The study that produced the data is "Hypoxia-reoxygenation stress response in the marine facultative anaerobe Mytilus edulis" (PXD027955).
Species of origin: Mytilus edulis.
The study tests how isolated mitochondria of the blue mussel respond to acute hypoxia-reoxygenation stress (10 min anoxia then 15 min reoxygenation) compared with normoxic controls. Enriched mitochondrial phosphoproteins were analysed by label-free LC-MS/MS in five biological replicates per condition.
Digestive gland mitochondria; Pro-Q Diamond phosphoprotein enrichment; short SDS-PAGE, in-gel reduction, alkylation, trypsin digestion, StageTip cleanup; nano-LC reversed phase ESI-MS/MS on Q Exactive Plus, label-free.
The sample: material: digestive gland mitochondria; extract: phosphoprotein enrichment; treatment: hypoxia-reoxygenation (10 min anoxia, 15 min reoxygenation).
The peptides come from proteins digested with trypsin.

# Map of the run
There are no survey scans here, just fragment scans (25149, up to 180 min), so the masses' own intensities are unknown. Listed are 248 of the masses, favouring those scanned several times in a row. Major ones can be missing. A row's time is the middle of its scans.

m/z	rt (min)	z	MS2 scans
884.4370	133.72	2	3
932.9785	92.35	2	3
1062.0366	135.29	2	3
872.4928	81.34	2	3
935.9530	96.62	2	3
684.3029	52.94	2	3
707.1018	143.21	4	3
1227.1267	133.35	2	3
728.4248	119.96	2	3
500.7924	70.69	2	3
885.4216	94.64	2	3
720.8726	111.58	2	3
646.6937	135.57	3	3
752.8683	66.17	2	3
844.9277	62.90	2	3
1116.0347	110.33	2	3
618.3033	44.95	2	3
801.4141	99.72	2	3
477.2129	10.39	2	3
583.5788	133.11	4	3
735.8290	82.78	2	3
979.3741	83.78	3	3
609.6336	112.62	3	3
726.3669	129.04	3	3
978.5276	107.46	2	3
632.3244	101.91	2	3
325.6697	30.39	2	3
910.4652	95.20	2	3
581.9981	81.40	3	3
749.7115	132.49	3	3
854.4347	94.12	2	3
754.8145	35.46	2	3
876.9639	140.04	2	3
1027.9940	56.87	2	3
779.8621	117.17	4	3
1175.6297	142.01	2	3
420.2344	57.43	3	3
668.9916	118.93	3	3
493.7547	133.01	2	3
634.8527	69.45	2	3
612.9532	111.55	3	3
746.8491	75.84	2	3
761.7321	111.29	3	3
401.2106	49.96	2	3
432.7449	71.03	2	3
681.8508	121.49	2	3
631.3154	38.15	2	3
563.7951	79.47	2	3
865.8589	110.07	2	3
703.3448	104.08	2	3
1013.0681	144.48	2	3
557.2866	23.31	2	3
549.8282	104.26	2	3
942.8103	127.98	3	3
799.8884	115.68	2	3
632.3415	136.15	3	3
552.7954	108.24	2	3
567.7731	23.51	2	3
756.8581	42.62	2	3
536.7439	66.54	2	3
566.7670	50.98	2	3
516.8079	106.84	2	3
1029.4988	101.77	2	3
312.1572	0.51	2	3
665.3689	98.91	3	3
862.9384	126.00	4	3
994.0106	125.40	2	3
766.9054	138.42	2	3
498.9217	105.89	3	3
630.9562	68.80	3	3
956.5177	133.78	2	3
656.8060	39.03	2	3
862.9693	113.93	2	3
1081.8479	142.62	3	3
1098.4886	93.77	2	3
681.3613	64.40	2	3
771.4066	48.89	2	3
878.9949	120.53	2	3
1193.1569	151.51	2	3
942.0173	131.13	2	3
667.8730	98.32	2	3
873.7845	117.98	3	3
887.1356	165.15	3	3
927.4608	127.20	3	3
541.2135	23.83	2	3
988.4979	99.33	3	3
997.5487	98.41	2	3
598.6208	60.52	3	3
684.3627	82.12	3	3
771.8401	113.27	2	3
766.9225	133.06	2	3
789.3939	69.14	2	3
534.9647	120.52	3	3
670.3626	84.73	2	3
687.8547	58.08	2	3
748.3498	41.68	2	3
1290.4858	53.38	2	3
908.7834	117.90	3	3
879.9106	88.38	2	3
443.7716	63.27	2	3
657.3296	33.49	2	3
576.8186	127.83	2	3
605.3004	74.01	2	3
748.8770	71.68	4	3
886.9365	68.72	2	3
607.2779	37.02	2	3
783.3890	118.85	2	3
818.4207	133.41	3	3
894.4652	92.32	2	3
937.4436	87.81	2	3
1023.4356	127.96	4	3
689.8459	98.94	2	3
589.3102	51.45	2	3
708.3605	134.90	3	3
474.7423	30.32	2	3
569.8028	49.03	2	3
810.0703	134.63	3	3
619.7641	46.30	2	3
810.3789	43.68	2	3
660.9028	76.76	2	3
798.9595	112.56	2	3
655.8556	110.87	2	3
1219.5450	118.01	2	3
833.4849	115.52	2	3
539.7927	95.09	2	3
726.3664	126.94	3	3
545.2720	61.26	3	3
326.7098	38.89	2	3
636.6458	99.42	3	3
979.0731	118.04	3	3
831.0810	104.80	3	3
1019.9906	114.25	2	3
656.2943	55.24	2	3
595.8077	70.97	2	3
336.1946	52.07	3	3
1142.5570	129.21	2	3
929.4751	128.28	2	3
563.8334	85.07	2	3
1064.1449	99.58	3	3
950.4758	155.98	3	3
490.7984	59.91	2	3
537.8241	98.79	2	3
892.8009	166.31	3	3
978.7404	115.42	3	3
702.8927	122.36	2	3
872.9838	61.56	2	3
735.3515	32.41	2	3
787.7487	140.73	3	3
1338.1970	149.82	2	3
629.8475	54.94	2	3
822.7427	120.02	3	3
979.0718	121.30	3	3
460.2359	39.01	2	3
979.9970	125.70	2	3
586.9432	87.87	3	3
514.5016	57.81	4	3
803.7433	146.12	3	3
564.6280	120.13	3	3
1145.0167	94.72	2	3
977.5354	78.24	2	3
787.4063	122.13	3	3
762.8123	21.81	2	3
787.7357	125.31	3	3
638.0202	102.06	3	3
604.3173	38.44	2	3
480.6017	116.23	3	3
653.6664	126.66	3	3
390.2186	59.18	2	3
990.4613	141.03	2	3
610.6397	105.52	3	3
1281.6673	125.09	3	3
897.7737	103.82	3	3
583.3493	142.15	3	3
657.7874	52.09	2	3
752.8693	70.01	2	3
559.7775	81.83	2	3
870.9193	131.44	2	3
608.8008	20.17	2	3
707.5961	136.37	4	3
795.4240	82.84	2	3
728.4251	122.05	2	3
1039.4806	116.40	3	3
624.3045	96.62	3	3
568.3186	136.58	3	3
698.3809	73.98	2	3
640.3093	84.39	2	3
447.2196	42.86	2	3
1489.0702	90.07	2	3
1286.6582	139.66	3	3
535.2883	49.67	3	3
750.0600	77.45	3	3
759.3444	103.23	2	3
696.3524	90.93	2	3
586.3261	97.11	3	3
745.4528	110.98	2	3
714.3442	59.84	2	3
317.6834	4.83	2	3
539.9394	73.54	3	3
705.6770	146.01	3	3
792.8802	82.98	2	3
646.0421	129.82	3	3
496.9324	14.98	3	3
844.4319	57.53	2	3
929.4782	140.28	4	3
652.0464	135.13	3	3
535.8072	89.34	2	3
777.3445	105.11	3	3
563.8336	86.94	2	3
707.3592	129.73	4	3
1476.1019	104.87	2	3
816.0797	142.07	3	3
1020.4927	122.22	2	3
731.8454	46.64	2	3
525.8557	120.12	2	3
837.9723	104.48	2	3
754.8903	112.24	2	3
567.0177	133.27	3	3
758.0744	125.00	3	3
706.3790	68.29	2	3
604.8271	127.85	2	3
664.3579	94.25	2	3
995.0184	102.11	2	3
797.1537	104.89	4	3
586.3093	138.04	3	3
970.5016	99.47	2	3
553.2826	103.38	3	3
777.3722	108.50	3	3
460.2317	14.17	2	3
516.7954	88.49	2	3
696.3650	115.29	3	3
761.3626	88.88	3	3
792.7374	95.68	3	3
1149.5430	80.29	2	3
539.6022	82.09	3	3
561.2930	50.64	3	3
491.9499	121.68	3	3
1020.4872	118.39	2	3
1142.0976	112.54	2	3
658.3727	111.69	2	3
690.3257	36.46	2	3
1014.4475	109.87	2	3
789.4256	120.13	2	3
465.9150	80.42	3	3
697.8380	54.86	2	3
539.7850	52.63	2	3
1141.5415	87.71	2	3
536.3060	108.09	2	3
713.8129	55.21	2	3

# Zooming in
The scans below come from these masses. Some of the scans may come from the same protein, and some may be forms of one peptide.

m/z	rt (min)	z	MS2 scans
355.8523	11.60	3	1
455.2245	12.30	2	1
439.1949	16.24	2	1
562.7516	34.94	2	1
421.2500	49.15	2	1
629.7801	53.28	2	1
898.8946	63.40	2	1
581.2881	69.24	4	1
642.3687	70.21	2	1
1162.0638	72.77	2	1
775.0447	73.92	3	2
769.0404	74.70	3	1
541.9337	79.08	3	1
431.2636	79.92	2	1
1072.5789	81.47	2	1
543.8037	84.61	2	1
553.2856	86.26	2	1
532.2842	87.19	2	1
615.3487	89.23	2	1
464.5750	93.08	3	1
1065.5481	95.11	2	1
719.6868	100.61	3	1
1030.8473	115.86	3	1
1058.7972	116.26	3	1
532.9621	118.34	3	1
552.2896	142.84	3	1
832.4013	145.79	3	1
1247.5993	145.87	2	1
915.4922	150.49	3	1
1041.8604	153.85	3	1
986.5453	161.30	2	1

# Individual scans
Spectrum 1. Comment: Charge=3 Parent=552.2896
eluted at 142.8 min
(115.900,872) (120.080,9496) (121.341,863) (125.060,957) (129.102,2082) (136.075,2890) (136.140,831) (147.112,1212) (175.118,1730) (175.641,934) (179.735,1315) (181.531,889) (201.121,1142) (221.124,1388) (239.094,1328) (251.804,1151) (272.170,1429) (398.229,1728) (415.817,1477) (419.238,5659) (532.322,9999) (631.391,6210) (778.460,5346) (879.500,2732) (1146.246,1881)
Fragment assignments: 175.118 is y1 +R, 272.170 is y2 +P, 419.238 is y3 +F, 532.322 is y4 +L, 631.391 is y5 +V, 778.460 is y6 +F, 879.500 is y7 +T, 120.080 is imm F, 136.075 is imm Y
What it could be:
1) GGDNVGYITFVLFPR (99%)
From: Arp2/3 complex 34 kDa subunit (MEDL_25408, A0A8S3RYD9)

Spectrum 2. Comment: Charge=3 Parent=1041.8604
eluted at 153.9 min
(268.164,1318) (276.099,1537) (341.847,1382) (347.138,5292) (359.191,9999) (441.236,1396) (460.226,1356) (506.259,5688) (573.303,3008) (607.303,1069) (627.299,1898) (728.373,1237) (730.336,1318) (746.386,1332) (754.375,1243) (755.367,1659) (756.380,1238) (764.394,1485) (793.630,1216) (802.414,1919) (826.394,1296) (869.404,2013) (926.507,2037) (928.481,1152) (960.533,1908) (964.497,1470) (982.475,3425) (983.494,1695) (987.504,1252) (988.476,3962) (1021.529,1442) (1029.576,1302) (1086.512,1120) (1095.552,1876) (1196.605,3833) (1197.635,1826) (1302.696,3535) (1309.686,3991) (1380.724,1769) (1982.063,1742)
Fragment assignments: 359.191 is y3 +PDK, 506.259 is y4 +F, 607.303 is y5 +T, 754.375 is y6 +F, 869.404 is y7 +D, 982.475 is y8 +L, 1095.552 is y9 +L, 1196.605 is y10 +T, 1309.686 is y11 +L, 1380.724 is y12 +A, 276.099 is b2 +M[Oxidation]Q, 347.138 is b3 +A, 460.226 is b4 +L, 573.303 is b5 +L, 802.414 is b7 +QT, 988.476 is b8 +W, 746.386 is y13-NH3++
What it could be:
1) M[Oxidation]QALLQTWPTLEADQALTLLDFTFPDK via the M+1 peak (90%)
2) M[Oxidation]QALLQTWPTLEADQ[Deamidated]ALTLLDFTFPDK (10%)
From: PIK3CA_B_D (MEDL_61433, A0A8S3V4B9)

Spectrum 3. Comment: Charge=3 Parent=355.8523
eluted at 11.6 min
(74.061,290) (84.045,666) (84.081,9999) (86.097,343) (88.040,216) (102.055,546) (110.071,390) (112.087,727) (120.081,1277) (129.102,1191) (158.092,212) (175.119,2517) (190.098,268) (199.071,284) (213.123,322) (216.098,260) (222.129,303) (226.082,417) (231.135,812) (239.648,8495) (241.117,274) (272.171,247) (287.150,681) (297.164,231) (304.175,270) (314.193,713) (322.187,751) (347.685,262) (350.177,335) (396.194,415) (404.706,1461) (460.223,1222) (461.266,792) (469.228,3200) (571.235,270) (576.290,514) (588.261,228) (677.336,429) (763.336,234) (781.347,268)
Fragment assignments: 175.119 is y1 +R, 239.648 is y3++ +FR, 297.164 is y4++ +D, 347.685 is y5++ +T, 404.706 is y6++ +N, 469.228 is y7++ +E, 588.261 is b5, 158.092 is y1-NH3, 314.193 is y2-NH3, 461.266 is y3-NH3, 231.135 is y3-NH3++, 576.290 is y4-NH3, 677.336 is y5-NH3, 396.194 is y6-NH3++, 460.223 is y7-H2O++, 241.117 is b2-NH3, 571.235 is b5-NH3, 350.177 is precursor-NH3+++, 216.098 is int. NT, 304.175 is int. FR, 74.061 is imm T, 84.045 is imm E-H2O, 84.081 is imm K-NH3, 88.040 is imm D, 102.055 is imm E, 112.087 is imm R-NH3, 120.081 is imm F
What it could be:
1) KENTDFRR (99%)
From: SLC9A3R1 (MEDL_3036, A0A8S3PUB7)

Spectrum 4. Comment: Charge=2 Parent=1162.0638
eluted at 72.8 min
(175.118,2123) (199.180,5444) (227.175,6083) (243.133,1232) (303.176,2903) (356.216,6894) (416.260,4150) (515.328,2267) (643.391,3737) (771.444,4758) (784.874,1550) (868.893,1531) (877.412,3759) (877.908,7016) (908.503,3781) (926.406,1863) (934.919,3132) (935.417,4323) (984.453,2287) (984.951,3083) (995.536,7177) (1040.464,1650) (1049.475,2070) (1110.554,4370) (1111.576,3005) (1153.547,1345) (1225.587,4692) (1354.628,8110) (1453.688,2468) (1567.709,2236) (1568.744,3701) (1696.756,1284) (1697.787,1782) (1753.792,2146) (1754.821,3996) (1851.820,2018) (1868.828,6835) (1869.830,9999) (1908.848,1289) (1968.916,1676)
Fragment assignments: 175.118 is y1 +R, 303.176 is y2 +Q, 416.260 is y3 +I, 515.328 is y4 +V, 643.391 is y5 +Q, 771.444 is y6 +Q, 908.503 is y7 +H, 995.536 is y8 +S, 1110.554 is y9 +D, 1225.587 is y10 +D, 1354.628 is y11 +E, 1453.688 is y12 +V, 1753.792 is y15 +GEN, 877.412 is y15++, 1868.828 is y16 +N[Deamidated], 934.919 is y16++, 984.453 is y17++ +V, 227.175 is b2 +II, 356.216 is b3 +E, 868.893 is y15-NH3++, 926.406 is y16-NH3++, 1040.464 is y18-NH3++, 199.180 is a2, 1153.547 is precursor-NH3++, 243.133 is int. IE, 877.908 is y15++ M+1, 935.417 is y16++ M+1, 984.951 is y17++ M+1, 1869.830 is y16 M+1
What it could be:
1) IIEVN[Deamidated]GENVEDDSHQQVIQR (80%)
2) IIEVNGEN[Deamidated]VEDDSHQQVIQR (15%)
From: SLC9A3R1 (MEDL_3036, A0A8S3PUB7)

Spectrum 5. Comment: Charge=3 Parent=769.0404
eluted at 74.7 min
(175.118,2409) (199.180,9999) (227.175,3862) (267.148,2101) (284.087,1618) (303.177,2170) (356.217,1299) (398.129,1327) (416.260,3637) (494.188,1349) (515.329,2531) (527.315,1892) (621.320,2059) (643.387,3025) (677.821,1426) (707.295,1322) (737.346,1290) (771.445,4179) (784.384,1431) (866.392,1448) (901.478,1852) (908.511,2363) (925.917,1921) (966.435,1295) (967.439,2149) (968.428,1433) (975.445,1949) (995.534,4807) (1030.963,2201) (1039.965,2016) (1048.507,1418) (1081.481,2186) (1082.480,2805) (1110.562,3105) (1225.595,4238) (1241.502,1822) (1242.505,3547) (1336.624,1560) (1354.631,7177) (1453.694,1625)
Fragment assignments: 175.118 is y1 +R, 303.177 is y2 +Q, 416.260 is y3 +I, 515.329 is y4 +V, 643.387 is y5 +Q, 771.445 is y6 +Q, 908.511 is y7 +H, 995.534 is y8 +S, 1110.562 is y9 +D, 1225.595 is y10 +D, 1354.631 is y11 +E, 677.821 is y11++, 1453.694 is y12 +V, 784.384 is y13++ +N, 925.917 is y16++ +N[Ammonia-loss]GE, 975.445 is y17++ +V, 1039.965 is y18++ +E, 227.175 is b2 +II, 356.217 is b3 +E, 1336.624 is y11-H2O, 966.435 is y17-H2O++, 1030.963 is y18-H2O++, 199.180 is a2, 284.087 is int. N[Ammonia-loss]GE, 398.129 is int. N[Ammonia-loss]GEN
What it could be:
1) IIEVN[Ammonia-loss]GENVEDDSHQQVIQR (55%)
2) IIEVNGEN[Ammonia-loss]VEDDSHQQVIQR (15%)
From: SLC9A3R1 (MEDL_3036, A0A8S3PUB7), if the peptide is right

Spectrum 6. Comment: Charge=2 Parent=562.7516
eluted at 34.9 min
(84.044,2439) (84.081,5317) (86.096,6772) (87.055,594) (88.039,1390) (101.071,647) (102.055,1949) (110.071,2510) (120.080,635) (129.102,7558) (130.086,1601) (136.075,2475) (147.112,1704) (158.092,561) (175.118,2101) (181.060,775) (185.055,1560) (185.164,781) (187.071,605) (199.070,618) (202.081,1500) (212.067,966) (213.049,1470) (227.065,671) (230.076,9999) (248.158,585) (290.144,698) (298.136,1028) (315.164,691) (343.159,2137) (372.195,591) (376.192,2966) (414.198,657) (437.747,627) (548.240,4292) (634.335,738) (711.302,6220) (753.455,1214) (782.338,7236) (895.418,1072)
Fragment assignments: 175.118 is y1 +R, 376.192 is y3 +NS, 548.240 is y5 +GD, 711.302 is y6 +Y, 782.338 is y7 +A, 895.418 is y8 +I, 230.076 is b2 +DN, 343.159 is b3 +I, 414.198 is b4 +A, 158.092 is y1-NH3, 212.067 is b2-H2O, 213.049 is b2-NH3, 88.039 is a1, 202.081 is a2, 315.164 is a3, 86.096 is imm L/I, 87.055 is imm N, 136.075 is imm Y
What it could be:
1) DNIAYGDNSR (99%)
From: ABCB1 (MEDL_43355, A0A8S3TG91)

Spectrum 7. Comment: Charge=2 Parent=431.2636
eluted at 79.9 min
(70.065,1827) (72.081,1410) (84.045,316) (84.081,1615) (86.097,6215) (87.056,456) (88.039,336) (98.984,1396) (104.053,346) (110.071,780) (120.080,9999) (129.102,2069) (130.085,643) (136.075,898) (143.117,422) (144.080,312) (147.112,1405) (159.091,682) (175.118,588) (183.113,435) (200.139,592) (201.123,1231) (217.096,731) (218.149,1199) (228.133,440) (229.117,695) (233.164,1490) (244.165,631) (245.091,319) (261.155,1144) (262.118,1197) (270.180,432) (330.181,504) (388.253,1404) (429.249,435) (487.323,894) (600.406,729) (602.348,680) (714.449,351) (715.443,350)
Fragment assignments: 147.112 is y1 +K, 218.149 is y2 +A, 388.253 is y4 +GL, 487.323 is y5 +V, 244.165 is y5++, 600.406 is y6 +L, 714.449 is y7 +N, 262.118 is b2 +FN, 129.102 is y1-H2O, 130.085 is y1-NH3, 200.139 is y2-H2O, 201.123 is y2-NH3, 245.091 is b2-NH3, 228.133 is int. NL, 270.180 is int. LVG, 72.081 is imm V, 84.081 is imm K-NH3, 86.097 is imm L/I, 87.056 is imm N, 120.080 is imm F
What it could be:
1) FNLVGLAK (99%)
From: Tubulin polymerization-promoting protein family member 3 (MEDL_2825, A0A8S3PTW7)

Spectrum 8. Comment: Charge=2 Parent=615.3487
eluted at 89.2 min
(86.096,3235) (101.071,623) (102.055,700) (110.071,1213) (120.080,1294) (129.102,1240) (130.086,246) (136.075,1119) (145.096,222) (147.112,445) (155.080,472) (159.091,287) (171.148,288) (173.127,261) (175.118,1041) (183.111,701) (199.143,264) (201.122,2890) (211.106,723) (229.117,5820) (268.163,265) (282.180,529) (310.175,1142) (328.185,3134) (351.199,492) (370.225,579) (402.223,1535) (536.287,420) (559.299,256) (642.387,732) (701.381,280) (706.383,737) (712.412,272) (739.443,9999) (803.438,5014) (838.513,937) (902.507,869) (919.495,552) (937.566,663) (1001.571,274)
Fragment assignments: 175.118 is y1 +R, 536.287 is y4 +TIM[Oxidation], 706.383 is y6 +GL, 803.438 is y7 +P, 402.223 is y7++, 902.507 is y8 +V, 1001.571 is y9 +V, 229.117 is b2 +EV, 328.185 is b3 +V, 642.387 is y6-CH4SO, 739.443 is y7-CH4SO, 370.225 is y7-CH4SO++, 838.513 is y8-CH4SO, 211.106 is b2-H2O, 310.175 is b3-H2O, 102.055 is a1, 201.122 is a2, 155.080 is int. PG, 171.148 is int. VV-CO, 199.143 is int. VV, 268.163 is int. PGL, 86.096 is imm L/I
What it could be:
1) EVVVPGLTIM[Oxidation]R (99%)
From: phytanoyl-CoA dioxygenase (MEDL_18002, A0A8S3R9S9)

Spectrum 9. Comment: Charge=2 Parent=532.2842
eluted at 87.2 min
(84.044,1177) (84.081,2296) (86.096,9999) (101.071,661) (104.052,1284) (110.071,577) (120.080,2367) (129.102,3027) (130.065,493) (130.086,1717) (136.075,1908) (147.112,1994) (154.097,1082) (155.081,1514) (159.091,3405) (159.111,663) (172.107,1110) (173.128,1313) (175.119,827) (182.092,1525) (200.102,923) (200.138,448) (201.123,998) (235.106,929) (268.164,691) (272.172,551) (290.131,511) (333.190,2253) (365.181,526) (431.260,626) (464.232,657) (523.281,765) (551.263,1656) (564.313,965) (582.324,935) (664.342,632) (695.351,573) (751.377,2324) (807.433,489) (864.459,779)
Fragment assignments: 147.112 is y1 +K, 333.190 is y2 +W, 464.232 is y3 +M, 551.263 is y4 +S, 664.342 is y5 +L, 751.377 is y6 +S, 864.459 is y7 +I, 200.102 is b2 +QA, 129.102 is y1-H2O, 130.086 is y1-NH3, 182.092 is b2-H2O, 582.324 is b6-H2O, 101.071 is a1, 172.107 is a2, 523.281 is precursor-H2O++, 173.128 is int. IS-CO, 201.123 is int. IS, 84.044 is imm Q-NH3, 84.081 is imm K-NH3, 86.096 is imm L/I, 104.052 is imm M, 159.091 is imm W
What it could be:
1) QAISLSMWK (99%)
From: Uncharacterized protein (MEDL_49604, A0A8S3U0Z4)

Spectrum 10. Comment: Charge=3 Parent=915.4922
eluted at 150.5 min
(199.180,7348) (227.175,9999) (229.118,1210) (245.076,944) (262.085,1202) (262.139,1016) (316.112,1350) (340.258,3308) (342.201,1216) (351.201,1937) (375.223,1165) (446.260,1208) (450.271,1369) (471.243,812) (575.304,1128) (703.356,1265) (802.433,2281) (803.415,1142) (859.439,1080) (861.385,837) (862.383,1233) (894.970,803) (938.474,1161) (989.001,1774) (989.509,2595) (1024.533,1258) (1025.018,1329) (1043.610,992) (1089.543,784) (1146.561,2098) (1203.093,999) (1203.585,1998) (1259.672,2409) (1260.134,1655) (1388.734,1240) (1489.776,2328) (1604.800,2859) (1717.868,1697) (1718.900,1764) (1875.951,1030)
Fragment assignments: 262.139 is y2 +DK, 375.223 is y3 +L, 446.260 is y4 +A, 575.304 is y5 +E, 703.356 is y6 +Q, 802.433 is y7 +V, 1043.610 is y9 +KI, 1259.672 is y11 +SE, 1388.734 is y12 +E, 1489.776 is y13 +T, 1604.800 is y14 +D, 1717.868 is y15 +L, 859.439 is y15++, 894.970 is y16++ +A, 1875.951 is y17 +S, 938.474 is y17++, 989.001 is y18++ +T, 1024.533 is y19++ +A, 1146.561 is y21++ +DE, 1203.093 is y22++ +L, 227.175 is b2 +IL, 340.258 is b3 +L, 199.180 is a2, 229.118 is int. LD, 245.076 is int. DE, 316.112 is int. DEA, 342.201 is int. LLD, 471.243 is int. LLDE, 989.509 is y18++ M+1, 1203.585 is y22++ M+1
What it could be:
1) ILLLDEATSALDTESEKIVQEALDK (90%)
From: ABCB1 (MEDL_43355, A0A8S3TG91)

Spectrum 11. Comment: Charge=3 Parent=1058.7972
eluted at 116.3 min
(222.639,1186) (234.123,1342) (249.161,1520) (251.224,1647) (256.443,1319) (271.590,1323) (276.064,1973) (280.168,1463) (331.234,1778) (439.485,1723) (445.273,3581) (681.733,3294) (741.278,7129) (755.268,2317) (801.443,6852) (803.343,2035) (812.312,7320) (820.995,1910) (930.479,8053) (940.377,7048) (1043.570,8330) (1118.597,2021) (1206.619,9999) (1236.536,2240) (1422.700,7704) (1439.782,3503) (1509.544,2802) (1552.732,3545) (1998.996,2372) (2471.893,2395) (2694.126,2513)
Fragment assignments: nothing assigned
What it could be: unknown

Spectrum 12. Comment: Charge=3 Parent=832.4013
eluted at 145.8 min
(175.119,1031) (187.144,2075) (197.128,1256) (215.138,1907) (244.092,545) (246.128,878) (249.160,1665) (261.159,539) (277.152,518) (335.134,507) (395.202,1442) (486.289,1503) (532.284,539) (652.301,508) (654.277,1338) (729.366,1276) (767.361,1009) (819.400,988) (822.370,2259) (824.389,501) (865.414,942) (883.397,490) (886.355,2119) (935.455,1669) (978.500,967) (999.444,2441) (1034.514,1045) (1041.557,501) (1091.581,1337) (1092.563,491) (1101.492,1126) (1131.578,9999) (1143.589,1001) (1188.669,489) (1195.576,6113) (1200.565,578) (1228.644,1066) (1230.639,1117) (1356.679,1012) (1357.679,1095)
Fragment assignments: 175.119 is y1 +R, 395.202 is y3 +GY, 652.301 is y5 +QE, 999.444 is y8 +LSM[Oxidation], 1195.576 is y10 +PV, 277.152 is b2 +YL, 654.277 is b5 +DDF, 767.361 is b6 +I, 824.389 is b7 +G, 1101.492 is b9 +YN, 1200.565 is b10 +V, 822.370 is y7-CH4SO, 935.455 is y8-CH4SO, 1131.578 is y10-CH4SO, 1230.639 is y11-CH4SO, 249.160 is a2, 335.134 is int. GYN
What it could be:
1) YLDDFIGYNVVPVLSM[Oxidation]QEGYR via the M+1 peak (98%)
From: Phosphoinositide phospholipase C (MEDL_26994, A0A8S3RXM7)

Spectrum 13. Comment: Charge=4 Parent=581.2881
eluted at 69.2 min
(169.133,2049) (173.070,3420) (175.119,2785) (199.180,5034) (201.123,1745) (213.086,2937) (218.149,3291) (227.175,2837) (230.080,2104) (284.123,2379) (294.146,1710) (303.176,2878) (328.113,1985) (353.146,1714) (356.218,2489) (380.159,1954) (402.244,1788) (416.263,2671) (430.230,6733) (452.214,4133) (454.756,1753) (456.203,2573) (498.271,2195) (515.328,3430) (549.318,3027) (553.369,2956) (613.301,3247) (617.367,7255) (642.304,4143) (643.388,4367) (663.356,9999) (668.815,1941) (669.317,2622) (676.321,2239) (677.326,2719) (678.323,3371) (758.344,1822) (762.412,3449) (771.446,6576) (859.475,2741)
Fragment assignments: 175.119 is y1 +R, 303.176 is y2 +Q, 416.263 is y3 +I, 515.328 is y4 +V, 643.388 is y5 +Q, 771.446 is y6 +Q, 454.756 is y7++ +H, 498.271 is y8++ +S, 613.301 is y10++ +DD, 452.214 is y11+++ +E, 227.175 is b2 +II, 356.218 is b3 +E, 668.815 is y11-H2O++, 669.317 is y11-NH3++, 199.180 is a2
What it could be:
1) IIEVNGENVEDDSHQQVIQR (99%)
From: SLC9A3R1 (MEDL_3036, A0A8S3PUB7)

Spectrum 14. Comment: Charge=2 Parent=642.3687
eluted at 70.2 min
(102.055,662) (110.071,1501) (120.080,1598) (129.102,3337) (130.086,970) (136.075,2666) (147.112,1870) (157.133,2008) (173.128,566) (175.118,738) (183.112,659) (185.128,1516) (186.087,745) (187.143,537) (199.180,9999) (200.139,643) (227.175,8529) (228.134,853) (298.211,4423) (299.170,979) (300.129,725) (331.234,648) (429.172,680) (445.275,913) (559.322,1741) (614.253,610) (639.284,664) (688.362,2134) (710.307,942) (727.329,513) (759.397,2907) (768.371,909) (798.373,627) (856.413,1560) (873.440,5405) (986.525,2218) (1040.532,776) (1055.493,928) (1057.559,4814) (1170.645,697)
Fragment assignments: 147.112 is y1 +K, 331.234 is y3 +AL, 445.275 is y4 +N, 559.322 is y5 +N, 688.362 is y6 +E, 759.397 is y7 +A, 873.440 is y8 +N, 986.525 is y9 +L, 1057.559 is y10 +A, 1170.645 is y11 +L, 227.175 is b2 +IL, 298.211 is b3 +A, 129.102 is y1-H2O, 130.086 is y1-NH3, 856.413 is y8-NH3, 1040.532 is y10-NH3, 199.180 is a2, 157.133 is int. LA-CO, 185.128 is int. LA, 186.087 is int. NA, 200.139 is int. LN-CO, 228.134 is int. LN, 299.170 is int. ALN, 300.129 is int. NNA, 429.172 is int. NAEN, 102.055 is imm E
What it could be:
1) ILALNAENNALK (99%)
From: Transmembrane protein 192 (MEDL_18397, A0A8S3RA95)

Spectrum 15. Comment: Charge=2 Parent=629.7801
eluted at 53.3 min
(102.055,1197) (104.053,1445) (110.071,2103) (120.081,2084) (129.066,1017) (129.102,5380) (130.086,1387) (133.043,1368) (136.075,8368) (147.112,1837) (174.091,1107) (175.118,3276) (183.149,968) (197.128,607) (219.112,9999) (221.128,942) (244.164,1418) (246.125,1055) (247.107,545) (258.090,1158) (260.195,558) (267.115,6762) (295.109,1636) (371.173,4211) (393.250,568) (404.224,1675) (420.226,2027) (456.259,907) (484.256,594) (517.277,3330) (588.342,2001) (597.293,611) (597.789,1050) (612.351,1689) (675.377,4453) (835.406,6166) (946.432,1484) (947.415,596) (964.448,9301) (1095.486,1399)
Fragment assignments: 175.118 is y1 +R, 404.224 is y3 +TQ, 588.342 is y5 +AL, 675.377 is y6 +S, 835.406 is y7 +C[Carbamidomethyl], 964.448 is y8 +E, 1095.486 is y9 +M, 295.109 is b2 +YM, 946.432 is y8-H2O, 947.415 is y8-NH3, 267.115 is a2, 102.055 is imm E, 104.053 is imm M, 133.043 is imm C(cam), 136.075 is imm Y
What it could be:
1) YMEC[Carbamidomethyl]SALTQR (99%)
From: RAC1 (MEDL_37104, A0A8S3T4B4)

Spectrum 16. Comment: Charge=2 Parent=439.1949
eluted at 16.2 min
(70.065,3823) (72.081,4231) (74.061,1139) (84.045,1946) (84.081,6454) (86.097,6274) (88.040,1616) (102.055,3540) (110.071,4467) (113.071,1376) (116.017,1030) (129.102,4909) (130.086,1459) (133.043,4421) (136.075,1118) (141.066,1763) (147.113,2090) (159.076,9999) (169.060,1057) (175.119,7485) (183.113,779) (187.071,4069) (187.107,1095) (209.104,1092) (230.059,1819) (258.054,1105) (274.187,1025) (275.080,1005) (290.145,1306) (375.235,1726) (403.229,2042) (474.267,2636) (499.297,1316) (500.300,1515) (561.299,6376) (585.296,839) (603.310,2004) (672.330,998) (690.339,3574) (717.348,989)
Fragment assignments: 175.119 is y1 +R, 290.145 is y2 +D, 403.229 is y3 +L, 474.267 is y4 +A, 603.310 is y5 +E, 717.348 is y6 +N, 275.080 is b2 +C[Carbamidomethyl]N, 585.296 is y5-H2O, 258.054 is b2-NH3, 133.043 is a1, 84.045 is imm E-H2O, 86.097 is imm L/I, 88.040 is imm D, 102.055 is imm E
What it could be:
1) C[Carbamidomethyl]NEALDR (99%)
From: Tubulin polymerization-promoting protein family member 3 (MEDL_2825, A0A8S3PTW7)

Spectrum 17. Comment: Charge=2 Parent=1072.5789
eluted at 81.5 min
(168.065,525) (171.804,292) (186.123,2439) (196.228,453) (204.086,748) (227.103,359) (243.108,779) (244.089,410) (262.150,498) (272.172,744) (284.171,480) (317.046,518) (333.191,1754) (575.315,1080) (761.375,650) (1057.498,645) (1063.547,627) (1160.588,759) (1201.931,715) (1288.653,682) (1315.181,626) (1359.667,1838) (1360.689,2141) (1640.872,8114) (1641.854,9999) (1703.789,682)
Fragment assignments: nothing assigned
What it could be: no confident match

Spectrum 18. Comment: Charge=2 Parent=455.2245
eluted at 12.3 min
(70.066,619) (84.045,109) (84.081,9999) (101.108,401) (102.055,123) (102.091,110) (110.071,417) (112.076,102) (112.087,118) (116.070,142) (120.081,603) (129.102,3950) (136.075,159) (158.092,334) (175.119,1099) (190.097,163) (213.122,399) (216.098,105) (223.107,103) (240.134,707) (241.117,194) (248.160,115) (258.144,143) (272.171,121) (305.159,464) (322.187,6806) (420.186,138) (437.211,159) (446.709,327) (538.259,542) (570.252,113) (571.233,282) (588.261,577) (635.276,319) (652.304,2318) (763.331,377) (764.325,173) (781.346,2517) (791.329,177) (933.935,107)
Fragment assignments: 175.119 is y1 +R, 322.187 is y2 +F, 437.211 is y3 +D, 538.259 is y4 +T, 652.304 is y5 +N, 781.346 is y6 +E, 258.144 is b2 +KE, 588.261 is b5 +NTD, 158.092 is y1-NH3, 305.159 is y2-NH3, 420.186 is y3-NH3, 635.276 is y5-NH3, 763.331 is y6-H2O, 764.325 is y6-NH3, 240.134 is b2-H2O, 241.117 is b2-NH3, 570.252 is b5-H2O, 571.233 is b5-NH3, 101.108 is a1, 446.709 is precursor-NH3++, 216.098 is int. NT, 84.045 is imm E-H2O, 84.081 is imm K-NH3, 102.055 is imm E, 112.087 is imm R-NH3, 120.081 is imm F
What it could be:
1) KENTDFR (99%)
From: SLC9A3R1 (MEDL_3036, A0A8S3PUB7)

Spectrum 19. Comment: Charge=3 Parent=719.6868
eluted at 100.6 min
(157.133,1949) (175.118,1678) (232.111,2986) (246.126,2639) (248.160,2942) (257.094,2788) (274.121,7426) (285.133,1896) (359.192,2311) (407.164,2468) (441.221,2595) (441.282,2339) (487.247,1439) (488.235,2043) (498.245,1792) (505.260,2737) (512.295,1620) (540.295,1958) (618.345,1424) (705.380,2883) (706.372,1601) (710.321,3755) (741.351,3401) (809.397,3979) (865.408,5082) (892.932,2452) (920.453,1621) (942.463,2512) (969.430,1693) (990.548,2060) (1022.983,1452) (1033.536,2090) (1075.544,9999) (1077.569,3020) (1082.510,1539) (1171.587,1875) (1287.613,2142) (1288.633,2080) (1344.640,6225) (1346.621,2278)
Fragment assignments: 248.160 is y2 +TK, 505.260 is y4 +QE, 618.345 is y5 +I, 705.380 is y6 +S, 865.408 is y7 +C[Carbamidomethyl], 1075.544 is y9 +PL, 1287.613 is y11 +PD, 1344.640 is y12 +G, 741.351 is y13++ +H, 892.932 is y16++ +GVF, 942.463 is y17++ +V, 274.121 is b2 +LC[Carbamidomethyl], 1082.510 is b10, 359.192 is y3-H2O, 487.247 is y4-H2O, 488.235 is y4-NH3, 246.126 is a2, 285.133 is int. FH, 407.164 is int. HGPD, 441.221 is int. GVFH
What it could be:
1) LC[Carbamidomethyl]VGVFHGPDPLC[Carbamidomethyl]SIQETK (99%)
From: PIK3CA_B_D (MEDL_61433, A0A8S3V4B9)

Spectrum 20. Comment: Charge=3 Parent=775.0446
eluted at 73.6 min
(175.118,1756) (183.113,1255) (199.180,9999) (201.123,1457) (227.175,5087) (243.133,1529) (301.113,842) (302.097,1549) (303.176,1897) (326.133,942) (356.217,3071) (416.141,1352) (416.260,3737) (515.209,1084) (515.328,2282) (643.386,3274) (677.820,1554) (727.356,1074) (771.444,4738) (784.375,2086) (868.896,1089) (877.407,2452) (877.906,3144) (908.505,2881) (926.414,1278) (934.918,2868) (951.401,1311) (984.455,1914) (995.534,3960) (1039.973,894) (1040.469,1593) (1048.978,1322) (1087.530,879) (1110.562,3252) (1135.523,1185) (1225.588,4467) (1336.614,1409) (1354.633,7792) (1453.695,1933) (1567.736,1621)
Relative to scan 13, this peptide measures about 0.99 Da heavier. Recurring here: that scan's b2, b3, y1, y2, y3, y4, y5 and y6.
Fragment assignments: 175.118 is y1 +R, 303.176 is y2 +Q, 416.260 is y3 +I, 515.328 is y4 +V, 643.386 is y5 +Q, 771.444 is y6 +Q, 908.505 is y7 +H, 995.534 is y8 +S, 1110.562 is y9 +D, 1225.588 is y10 +D, 1354.633 is y11 +E, 677.820 is y11++, 1453.695 is y12 +V, 727.356 is y12++, 1567.736 is y13 +N, 784.375 is y13++, 877.407 is y15++ +GE, 934.918 is y16++ +N[Deamidated], 984.455 is y17++ +V, 1048.978 is y18++ +E, 227.175 is b2 +II, 356.217 is b3 +E, 1336.614 is y11-H2O, 868.896 is y15-NH3++, 926.414 is y16-NH3++, 1039.973 is y18-H2O++, 1040.469 is y18-NH3++, 199.180 is a2, 243.133 is int. IE, 301.113 is int. GEN, 302.097 is int. N[Deamidated]GE, 416.141 is int. N[Deamidated]GEN, 877.906 is y15++ M+1
What it could be:
1) IIEVN[Deamidated]GENVEDDSHQQVIQR (98%)
From: SLC9A3R1 (MEDL_3036, A0A8S3PUB7)

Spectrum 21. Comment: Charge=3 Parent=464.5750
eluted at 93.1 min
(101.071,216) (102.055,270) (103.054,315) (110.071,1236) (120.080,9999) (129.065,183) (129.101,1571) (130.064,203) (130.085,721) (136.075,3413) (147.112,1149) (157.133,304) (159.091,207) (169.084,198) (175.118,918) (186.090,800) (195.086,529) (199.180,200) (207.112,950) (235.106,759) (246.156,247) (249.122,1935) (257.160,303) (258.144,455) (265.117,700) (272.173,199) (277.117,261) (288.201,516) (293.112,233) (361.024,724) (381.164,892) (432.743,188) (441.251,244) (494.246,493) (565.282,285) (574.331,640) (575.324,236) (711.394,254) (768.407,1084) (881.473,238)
Fragment assignments: 147.112 is y1 +K, 574.331 is y4 +WLQ, 711.394 is y5 +H, 768.407 is y6 +G, 441.251 is y7++ +I, 277.117 is b2 +FE, 129.101 is y1-H2O, 130.085 is y1-NH3, 257.160 is y2-H2O, 258.144 is y2-NH3, 432.743 is y7-NH3++, 249.122 is a2, 195.086 is int. GH, 207.112 is int. YA-CO, 235.106 is int. YA, 265.117 is int. EY-CO, 293.112 is int. EY, 381.164 is int. GHW, 494.246 is int. IGHW, 565.282 is int. HWLQ, 101.071 is imm Q, 102.055 is imm E, 110.071 is imm H, 120.080 is imm F, 136.075 is imm Y, 159.091 is imm W
What it could be:
1) FEYAIGHWLQK (99%)
From: chitin synthase (MEDL_31899, A0A8S3SGY3)

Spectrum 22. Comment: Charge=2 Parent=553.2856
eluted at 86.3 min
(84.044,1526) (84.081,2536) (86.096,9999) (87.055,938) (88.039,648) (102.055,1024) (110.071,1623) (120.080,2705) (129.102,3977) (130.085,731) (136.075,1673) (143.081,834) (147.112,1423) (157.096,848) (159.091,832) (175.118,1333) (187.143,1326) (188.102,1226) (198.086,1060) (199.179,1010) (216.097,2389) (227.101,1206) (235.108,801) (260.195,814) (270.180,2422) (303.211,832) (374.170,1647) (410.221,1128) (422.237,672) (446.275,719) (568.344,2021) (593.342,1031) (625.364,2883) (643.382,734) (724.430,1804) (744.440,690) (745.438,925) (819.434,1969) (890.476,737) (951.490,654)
Fragment assignments: 147.112 is y1 +K, 260.195 is y2 +L, 446.275 is y3 +W, 593.342 is y4 +F, 819.434 is y6 +PE, 410.221 is y6++, 890.476 is y7 +A, 216.097 is b2 +NT, 129.102 is y1-H2O, 130.085 is y1-NH3, 198.086 is b2-H2O, 87.055 is a1, 188.102 is a2, 227.101 is int. PE, 374.170 is int. PEF, 84.044 is imm E-H2O, 84.081 is imm K-NH3, 86.096 is imm L/I, 102.055 is imm E, 120.080 is imm F, 159.091 is imm W
What it could be:
1) NTAPEFWLK (99%)
From: PIK3CA_B_D (MEDL_61433, A0A8S3V4B9)
Probable second peptide in the scan: GVLLVGPPGIGK [z=2] - 157.096 is b2, 270.180 is b3, 568.344 is y6, 625.364 is y7, 724.430 is y8

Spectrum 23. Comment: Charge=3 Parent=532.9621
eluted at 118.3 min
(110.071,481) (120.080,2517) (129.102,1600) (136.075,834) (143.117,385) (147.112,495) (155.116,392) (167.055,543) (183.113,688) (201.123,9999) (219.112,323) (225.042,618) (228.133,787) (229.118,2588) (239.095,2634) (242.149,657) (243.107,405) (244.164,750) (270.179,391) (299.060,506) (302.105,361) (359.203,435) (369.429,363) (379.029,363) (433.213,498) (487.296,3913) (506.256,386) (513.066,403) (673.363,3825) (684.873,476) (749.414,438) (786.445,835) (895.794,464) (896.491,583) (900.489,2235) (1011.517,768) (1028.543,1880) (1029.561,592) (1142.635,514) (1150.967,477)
Fragment assignments: 147.112 is y1 +K, 244.164 is y2 +P, 487.296 is y4 +SR, 673.363 is y6 +AD, 786.445 is y7 +I, 900.489 is y8 +N, 1028.543 is y9 +Q, 684.873 is y13++, 229.118 is b2 +DL, 129.102 is y1-H2O, 1011.517 is y9-NH3, 506.256 is y9-NH3++, 201.123 is a2, 228.133 is int. NI, 242.149 is int. IQ, 243.107 is int. QN, 270.179 is int. GVI
What it could be:
1) DLAGVIQNIADSRPK (99%)
From: Adk (MEDL_53731, A0A8S3U7C8)

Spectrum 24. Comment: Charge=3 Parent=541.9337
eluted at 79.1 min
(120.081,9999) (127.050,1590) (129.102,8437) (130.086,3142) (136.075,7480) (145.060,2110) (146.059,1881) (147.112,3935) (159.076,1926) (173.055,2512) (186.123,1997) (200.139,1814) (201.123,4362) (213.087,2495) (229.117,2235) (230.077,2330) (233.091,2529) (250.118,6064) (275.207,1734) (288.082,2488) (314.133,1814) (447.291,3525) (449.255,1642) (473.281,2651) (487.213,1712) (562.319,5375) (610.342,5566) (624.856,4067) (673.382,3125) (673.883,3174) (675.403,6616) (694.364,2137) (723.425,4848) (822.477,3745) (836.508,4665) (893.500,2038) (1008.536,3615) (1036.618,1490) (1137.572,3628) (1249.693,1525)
Fragment assignments: 147.112 is y1 +K, 275.207 is y2 +K, 447.291 is y4 +TA, 562.319 is y5 +D, 675.403 is y6 +L, 822.477 is y7 +F, 893.500 is y8 +A, 1008.536 is y9 +D, 1137.572 is y10 +E, 159.076 is b2 +TG, 487.213 is b5 +DNV, 129.102 is y1-H2O, 130.086 is y1-NH3, 120.081 is imm F
What it could be:
1) TGDNVEDAFLDTAKK (99%)
From: Ras-related protein Rab-14 (MEDL_35115, A0A8S3SYA7)

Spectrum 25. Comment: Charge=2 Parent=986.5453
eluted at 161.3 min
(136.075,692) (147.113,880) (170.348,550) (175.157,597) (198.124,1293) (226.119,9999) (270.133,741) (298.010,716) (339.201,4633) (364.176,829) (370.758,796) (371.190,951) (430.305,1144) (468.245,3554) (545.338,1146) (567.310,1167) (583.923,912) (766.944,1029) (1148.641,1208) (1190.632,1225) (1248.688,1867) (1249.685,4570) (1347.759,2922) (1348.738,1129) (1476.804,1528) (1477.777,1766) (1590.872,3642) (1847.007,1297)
Fragment assignments: nothing assigned
What it could be: unassigned

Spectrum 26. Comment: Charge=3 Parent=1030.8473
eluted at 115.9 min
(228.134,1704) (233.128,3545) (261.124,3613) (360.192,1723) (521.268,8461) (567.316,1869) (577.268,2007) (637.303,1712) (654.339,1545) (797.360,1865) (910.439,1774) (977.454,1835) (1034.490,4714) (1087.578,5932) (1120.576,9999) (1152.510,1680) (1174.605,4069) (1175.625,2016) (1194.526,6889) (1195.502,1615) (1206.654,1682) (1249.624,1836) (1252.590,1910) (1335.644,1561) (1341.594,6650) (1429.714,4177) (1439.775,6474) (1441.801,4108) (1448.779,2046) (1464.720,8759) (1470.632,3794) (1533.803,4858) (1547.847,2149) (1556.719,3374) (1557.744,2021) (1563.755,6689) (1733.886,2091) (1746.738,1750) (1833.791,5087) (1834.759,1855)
Fragment assignments: 521.268 is y4, 1087.578 is y10, 1174.605 is y11 +S, 1533.803 is y14 +PYV, 228.134 is b2 +IN, 637.303 is b6, 1152.510 is b11, 1556.719 is b15, 1733.886 is y16-H2O, 360.192 is int. PYV
What it could be:
1) INNAHSIGC[Carbamidomethyl]NAVSFAPYVSPGALLDPYNK via the M+1 peak (90%)
From: Protein SEC13 homolog (MEDL_20818, A0A8S3RND2)

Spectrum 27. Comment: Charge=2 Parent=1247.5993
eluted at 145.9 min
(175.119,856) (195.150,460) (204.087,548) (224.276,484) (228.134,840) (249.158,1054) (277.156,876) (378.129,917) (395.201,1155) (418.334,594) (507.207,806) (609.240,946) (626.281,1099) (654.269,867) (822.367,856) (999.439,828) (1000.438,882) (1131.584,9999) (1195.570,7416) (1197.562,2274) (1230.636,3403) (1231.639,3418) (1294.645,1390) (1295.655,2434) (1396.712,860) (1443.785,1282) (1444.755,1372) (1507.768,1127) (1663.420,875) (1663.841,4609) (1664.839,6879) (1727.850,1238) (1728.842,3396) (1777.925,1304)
Fragment assignments: 175.119 is y1 +R, 395.201 is y3 +GY, 999.439 is y8, 1195.570 is y10 +PV, 1294.645 is y11 +V, 1507.768 is y13 +NV, 1727.850 is y15 +GY, 277.156 is b2 +YL, 507.207 is b4 +DD, 654.269 is b5 +F, 822.367 is y7-CH4SO, 1131.584 is y10-CH4SO, 1663.841 is y15-CH4SO, 249.158 is a2, 626.281 is a5, 378.129 is int. DDF, 1000.438 is y8 M+1, 1664.839 is y15-CH4SO M+1
What it could be:
1) YLDDFIGYNVVPVLSM[Oxidation]QEGYR (99%)
From: Phosphoinositide phospholipase C (MEDL_26994, A0A8S3RXM7)

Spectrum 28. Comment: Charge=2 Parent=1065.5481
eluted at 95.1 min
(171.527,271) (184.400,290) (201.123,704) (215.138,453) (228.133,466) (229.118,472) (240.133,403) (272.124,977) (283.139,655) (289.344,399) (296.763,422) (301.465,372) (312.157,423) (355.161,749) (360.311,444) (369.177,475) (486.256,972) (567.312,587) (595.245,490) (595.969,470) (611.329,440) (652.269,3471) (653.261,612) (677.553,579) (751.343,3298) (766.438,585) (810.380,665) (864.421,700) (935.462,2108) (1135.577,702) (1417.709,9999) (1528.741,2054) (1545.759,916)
Fragment assignments: 595.245 is y6, 652.269 is y7 +G, 751.343 is y8 +V, 864.421 is y9 +L, 935.462 is y10 +A, 1135.577 is y12 +TV, 1417.709 is y15 +PGQ, 1545.759 is y16 +Q, 272.124 is b3 +GVD, 486.256 is b5 +LT, 1528.741 is y16-NH3, 567.312 is b6-H2O, 201.123 is int. TV, 215.138 is int. LT, 228.133 is int. VQ, 229.118 is int. DL, 283.139 is int. QPG
What it could be:
1) GVDLTVQPGQTVALVGSSGC[Carbamidomethyl]GK (90%)
From: ABCB1 (MEDL_43355, A0A8S3TG91)

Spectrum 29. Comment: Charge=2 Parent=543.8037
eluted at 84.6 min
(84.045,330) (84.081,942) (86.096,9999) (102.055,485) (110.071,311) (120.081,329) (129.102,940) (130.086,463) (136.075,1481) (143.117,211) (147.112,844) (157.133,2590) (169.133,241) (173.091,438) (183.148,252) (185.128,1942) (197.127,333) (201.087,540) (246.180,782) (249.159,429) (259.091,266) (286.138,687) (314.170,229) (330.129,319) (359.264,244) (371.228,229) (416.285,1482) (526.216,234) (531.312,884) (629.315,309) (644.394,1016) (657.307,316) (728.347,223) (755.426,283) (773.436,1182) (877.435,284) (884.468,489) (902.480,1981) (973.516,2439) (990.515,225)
Fragment assignments: nothing assigned
What it could be: unknown

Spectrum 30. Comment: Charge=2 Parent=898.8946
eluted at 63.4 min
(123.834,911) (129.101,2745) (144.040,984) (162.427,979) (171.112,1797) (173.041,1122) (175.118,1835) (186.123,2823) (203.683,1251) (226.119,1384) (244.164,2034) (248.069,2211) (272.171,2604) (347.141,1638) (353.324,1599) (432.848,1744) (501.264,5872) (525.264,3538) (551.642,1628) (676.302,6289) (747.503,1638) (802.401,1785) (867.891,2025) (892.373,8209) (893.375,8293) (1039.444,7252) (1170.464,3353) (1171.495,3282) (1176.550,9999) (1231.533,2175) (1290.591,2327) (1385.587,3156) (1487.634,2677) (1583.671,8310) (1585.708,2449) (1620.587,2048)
Fragment assignments: 175.118 is y1 +R, 676.302 is y7, 892.373 is y9 +SE, 1039.444 is y10 +F, 1170.464 is y11 +M, 1385.587 is y13 +SQ, 1583.671 is y15 +PT, 186.123 is a2, 893.375 is y9 M+1
What it could be:
1) NVPTSQMFSEGNGGESR (90%)
From: Uncharacterized protein (MEDL_32889, A0A8S3SEP6)

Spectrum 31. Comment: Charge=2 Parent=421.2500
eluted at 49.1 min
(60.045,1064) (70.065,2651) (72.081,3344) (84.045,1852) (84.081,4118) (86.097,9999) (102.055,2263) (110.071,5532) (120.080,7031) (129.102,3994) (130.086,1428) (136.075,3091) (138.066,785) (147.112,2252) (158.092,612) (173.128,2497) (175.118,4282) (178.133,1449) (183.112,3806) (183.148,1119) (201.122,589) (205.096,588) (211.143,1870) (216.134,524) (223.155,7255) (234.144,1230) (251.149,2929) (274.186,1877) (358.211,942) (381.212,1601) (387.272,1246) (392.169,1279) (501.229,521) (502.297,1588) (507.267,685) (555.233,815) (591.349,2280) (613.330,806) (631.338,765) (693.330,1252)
Fragment assignments: 147.112 is y1 +K, 234.144 is y2 +S, 381.212 is y3 +F, 591.349 is y5 +PL, 251.149 is b2 +HI, 129.102 is y1-H2O, 130.086 is y1-NH3, 216.134 is y2-H2O, 223.155 is a2, 183.148 is int. IP-CO, 211.143 is int. IP, 358.211 is int. PLF, 60.045 is imm S, 70.065 is imm P, 84.081 is imm K-NH3, 86.097 is imm L/I, 110.071 is imm H, 120.080 is imm F
What it could be:
1) HIPLFSK (99%)
From: Phosphoinositide phospholipase C (MEDL_26994, A0A8S3RXM7)

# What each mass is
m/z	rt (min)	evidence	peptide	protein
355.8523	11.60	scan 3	KENTDFRR	SLC9A3R1 (A0A8S3PUB7)
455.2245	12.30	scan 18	KENTDFR	SLC9A3R1 (A0A8S3PUB7)
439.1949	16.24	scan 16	C[Carbamidomethyl]NEALDR	Tubulin polymerization-promoting protein family member 3 (A0A8S3PTW7)
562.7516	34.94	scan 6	DNIAYGDNSR	ABCB1 (A0A8S3TG91)
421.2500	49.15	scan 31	HIPLFSK	Phosphoinositide phospholipase C (A0A8S3RXM7)
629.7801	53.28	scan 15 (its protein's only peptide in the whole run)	YMEC[Carbamidomethyl]SALTQR	RAC1 (A0A8S3T4B4) (rests on one peptide)
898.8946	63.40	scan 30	NVPTSQMFSEGNGGESR	Uncharacterized protein (A0A8S3SEP6)
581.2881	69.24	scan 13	IIEVNGENVEDDSHQQVIQR	SLC9A3R1 (A0A8S3PUB7)
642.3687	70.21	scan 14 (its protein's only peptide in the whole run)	ILALNAENNALK	Transmembrane protein 192 (A0A8S3RA95) (rests on one peptide)
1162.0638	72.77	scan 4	IIEVN[Deamidated]GENVEDDSHQQVIQR (site uncertain)	SLC9A3R1 (A0A8S3PUB7)
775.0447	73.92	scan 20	IIEVN[Deamidated]GENVEDDSHQQVIQR	SLC9A3R1 (A0A8S3PUB7)
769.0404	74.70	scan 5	IIEVN[Ammonia-loss]GENVEDDSHQQVIQR (uncertain)	SLC9A3R1 (A0A8S3PUB7), if the peptide is right
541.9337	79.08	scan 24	TGDNVEDAFLDTAKK	Ras-related protein Rab-14 (A0A8S3SYA7)
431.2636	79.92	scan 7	FNLVGLAK	Tubulin polymerization-promoting protein family member 3 (A0A8S3PTW7)
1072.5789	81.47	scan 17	no label	-
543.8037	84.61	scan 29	no label	-
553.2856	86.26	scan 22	NTAPEFWLK	PIK3CA_B_D (A0A8S3V4B9)
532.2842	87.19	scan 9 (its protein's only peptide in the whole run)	QAISLSMWK	Uncharacterized protein (A0A8S3U0Z4) (rests on one peptide)
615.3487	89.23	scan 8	EVVVPGLTIM[Oxidation]R	phytanoyl-CoA dioxygenase (A0A8S3R9S9)
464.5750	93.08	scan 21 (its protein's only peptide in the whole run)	FEYAIGHWLQK	chitin synthase (A0A8S3SGY3) (rests on one peptide)
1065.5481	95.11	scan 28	GVDLTVQPGQTVALVGSSGC[Carbamidomethyl]GK	ABCB1 (A0A8S3TG91)
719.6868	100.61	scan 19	LC[Carbamidomethyl]VGVFHGPDPLC[Carbamidomethyl]SIQETK	PIK3CA_B_D (A0A8S3V4B9)
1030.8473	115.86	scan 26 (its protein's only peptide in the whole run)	INNAHSIGC[Carbamidomethyl]NAVSFAPYVSPGALLDPYNK via the M+1 peak	Protein SEC13 homolog (A0A8S3RND2) (rests on one peptide)
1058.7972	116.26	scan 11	no label	-
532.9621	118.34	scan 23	DLAGVIQNIADSRPK	Adk (A0A8S3U7C8)
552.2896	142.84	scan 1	GGDNVGYITFVLFPR	Arp2/3 complex 34 kDa subunit (A0A8S3RYD9)
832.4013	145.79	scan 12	YLDDFIGYNVVPVLSM[Oxidation]QEGYR via the M+1 peak	Phosphoinositide phospholipase C (A0A8S3RXM7)
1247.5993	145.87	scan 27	YLDDFIGYNVVPVLSM[Oxidation]QEGYR	Phosphoinositide phospholipase C (A0A8S3RXM7)
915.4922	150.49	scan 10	ILLLDEATSALDTESEKIVQEALDK	ABCB1 (A0A8S3TG91)
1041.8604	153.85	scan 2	M[Oxidation]QALLQTWPTLEADQALTLLDFTFPDK via the M+1 peak	PIK3CA_B_D (A0A8S3V4B9)
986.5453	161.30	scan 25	no label	-

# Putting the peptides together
- Scans 2, 19 and 22: 3 peptides of PIK3CA_B_D (MEDL_61433, A0A8S3V4B9). These scans cover residues 275-283, 352-370 and 579-605 of its 1081 residues.
- Scans 3, 4, 13, 18 and 20: 3 peptides of SLC9A3R1 (MEDL_3036, A0A8S3PUB7). These scans cover residues 383-402 and 516-523 of its 531 residues. Scan 5 may belong here too.
- Scans 6, 10 and 28: 3 peptides of ABCB1 (MEDL_43355, A0A8S3TG91). These scans cover residues 492-513, 1212-1221 and 1279-1303 of its 1361 residues.
- Scans 7 and 16: 2 peptides of Tubulin polymerization-promoting protein family member 3 (MEDL_2825, A0A8S3PTW7). These scans cover residues 37-44 and 98-104 of its 199 residues.
- Scans 12, 27 and 31: 2 peptides of Phosphoinositide phospholipase C (MEDL_26994, A0A8S3RXM7). These scans cover residues 554-581 of its 601 residues.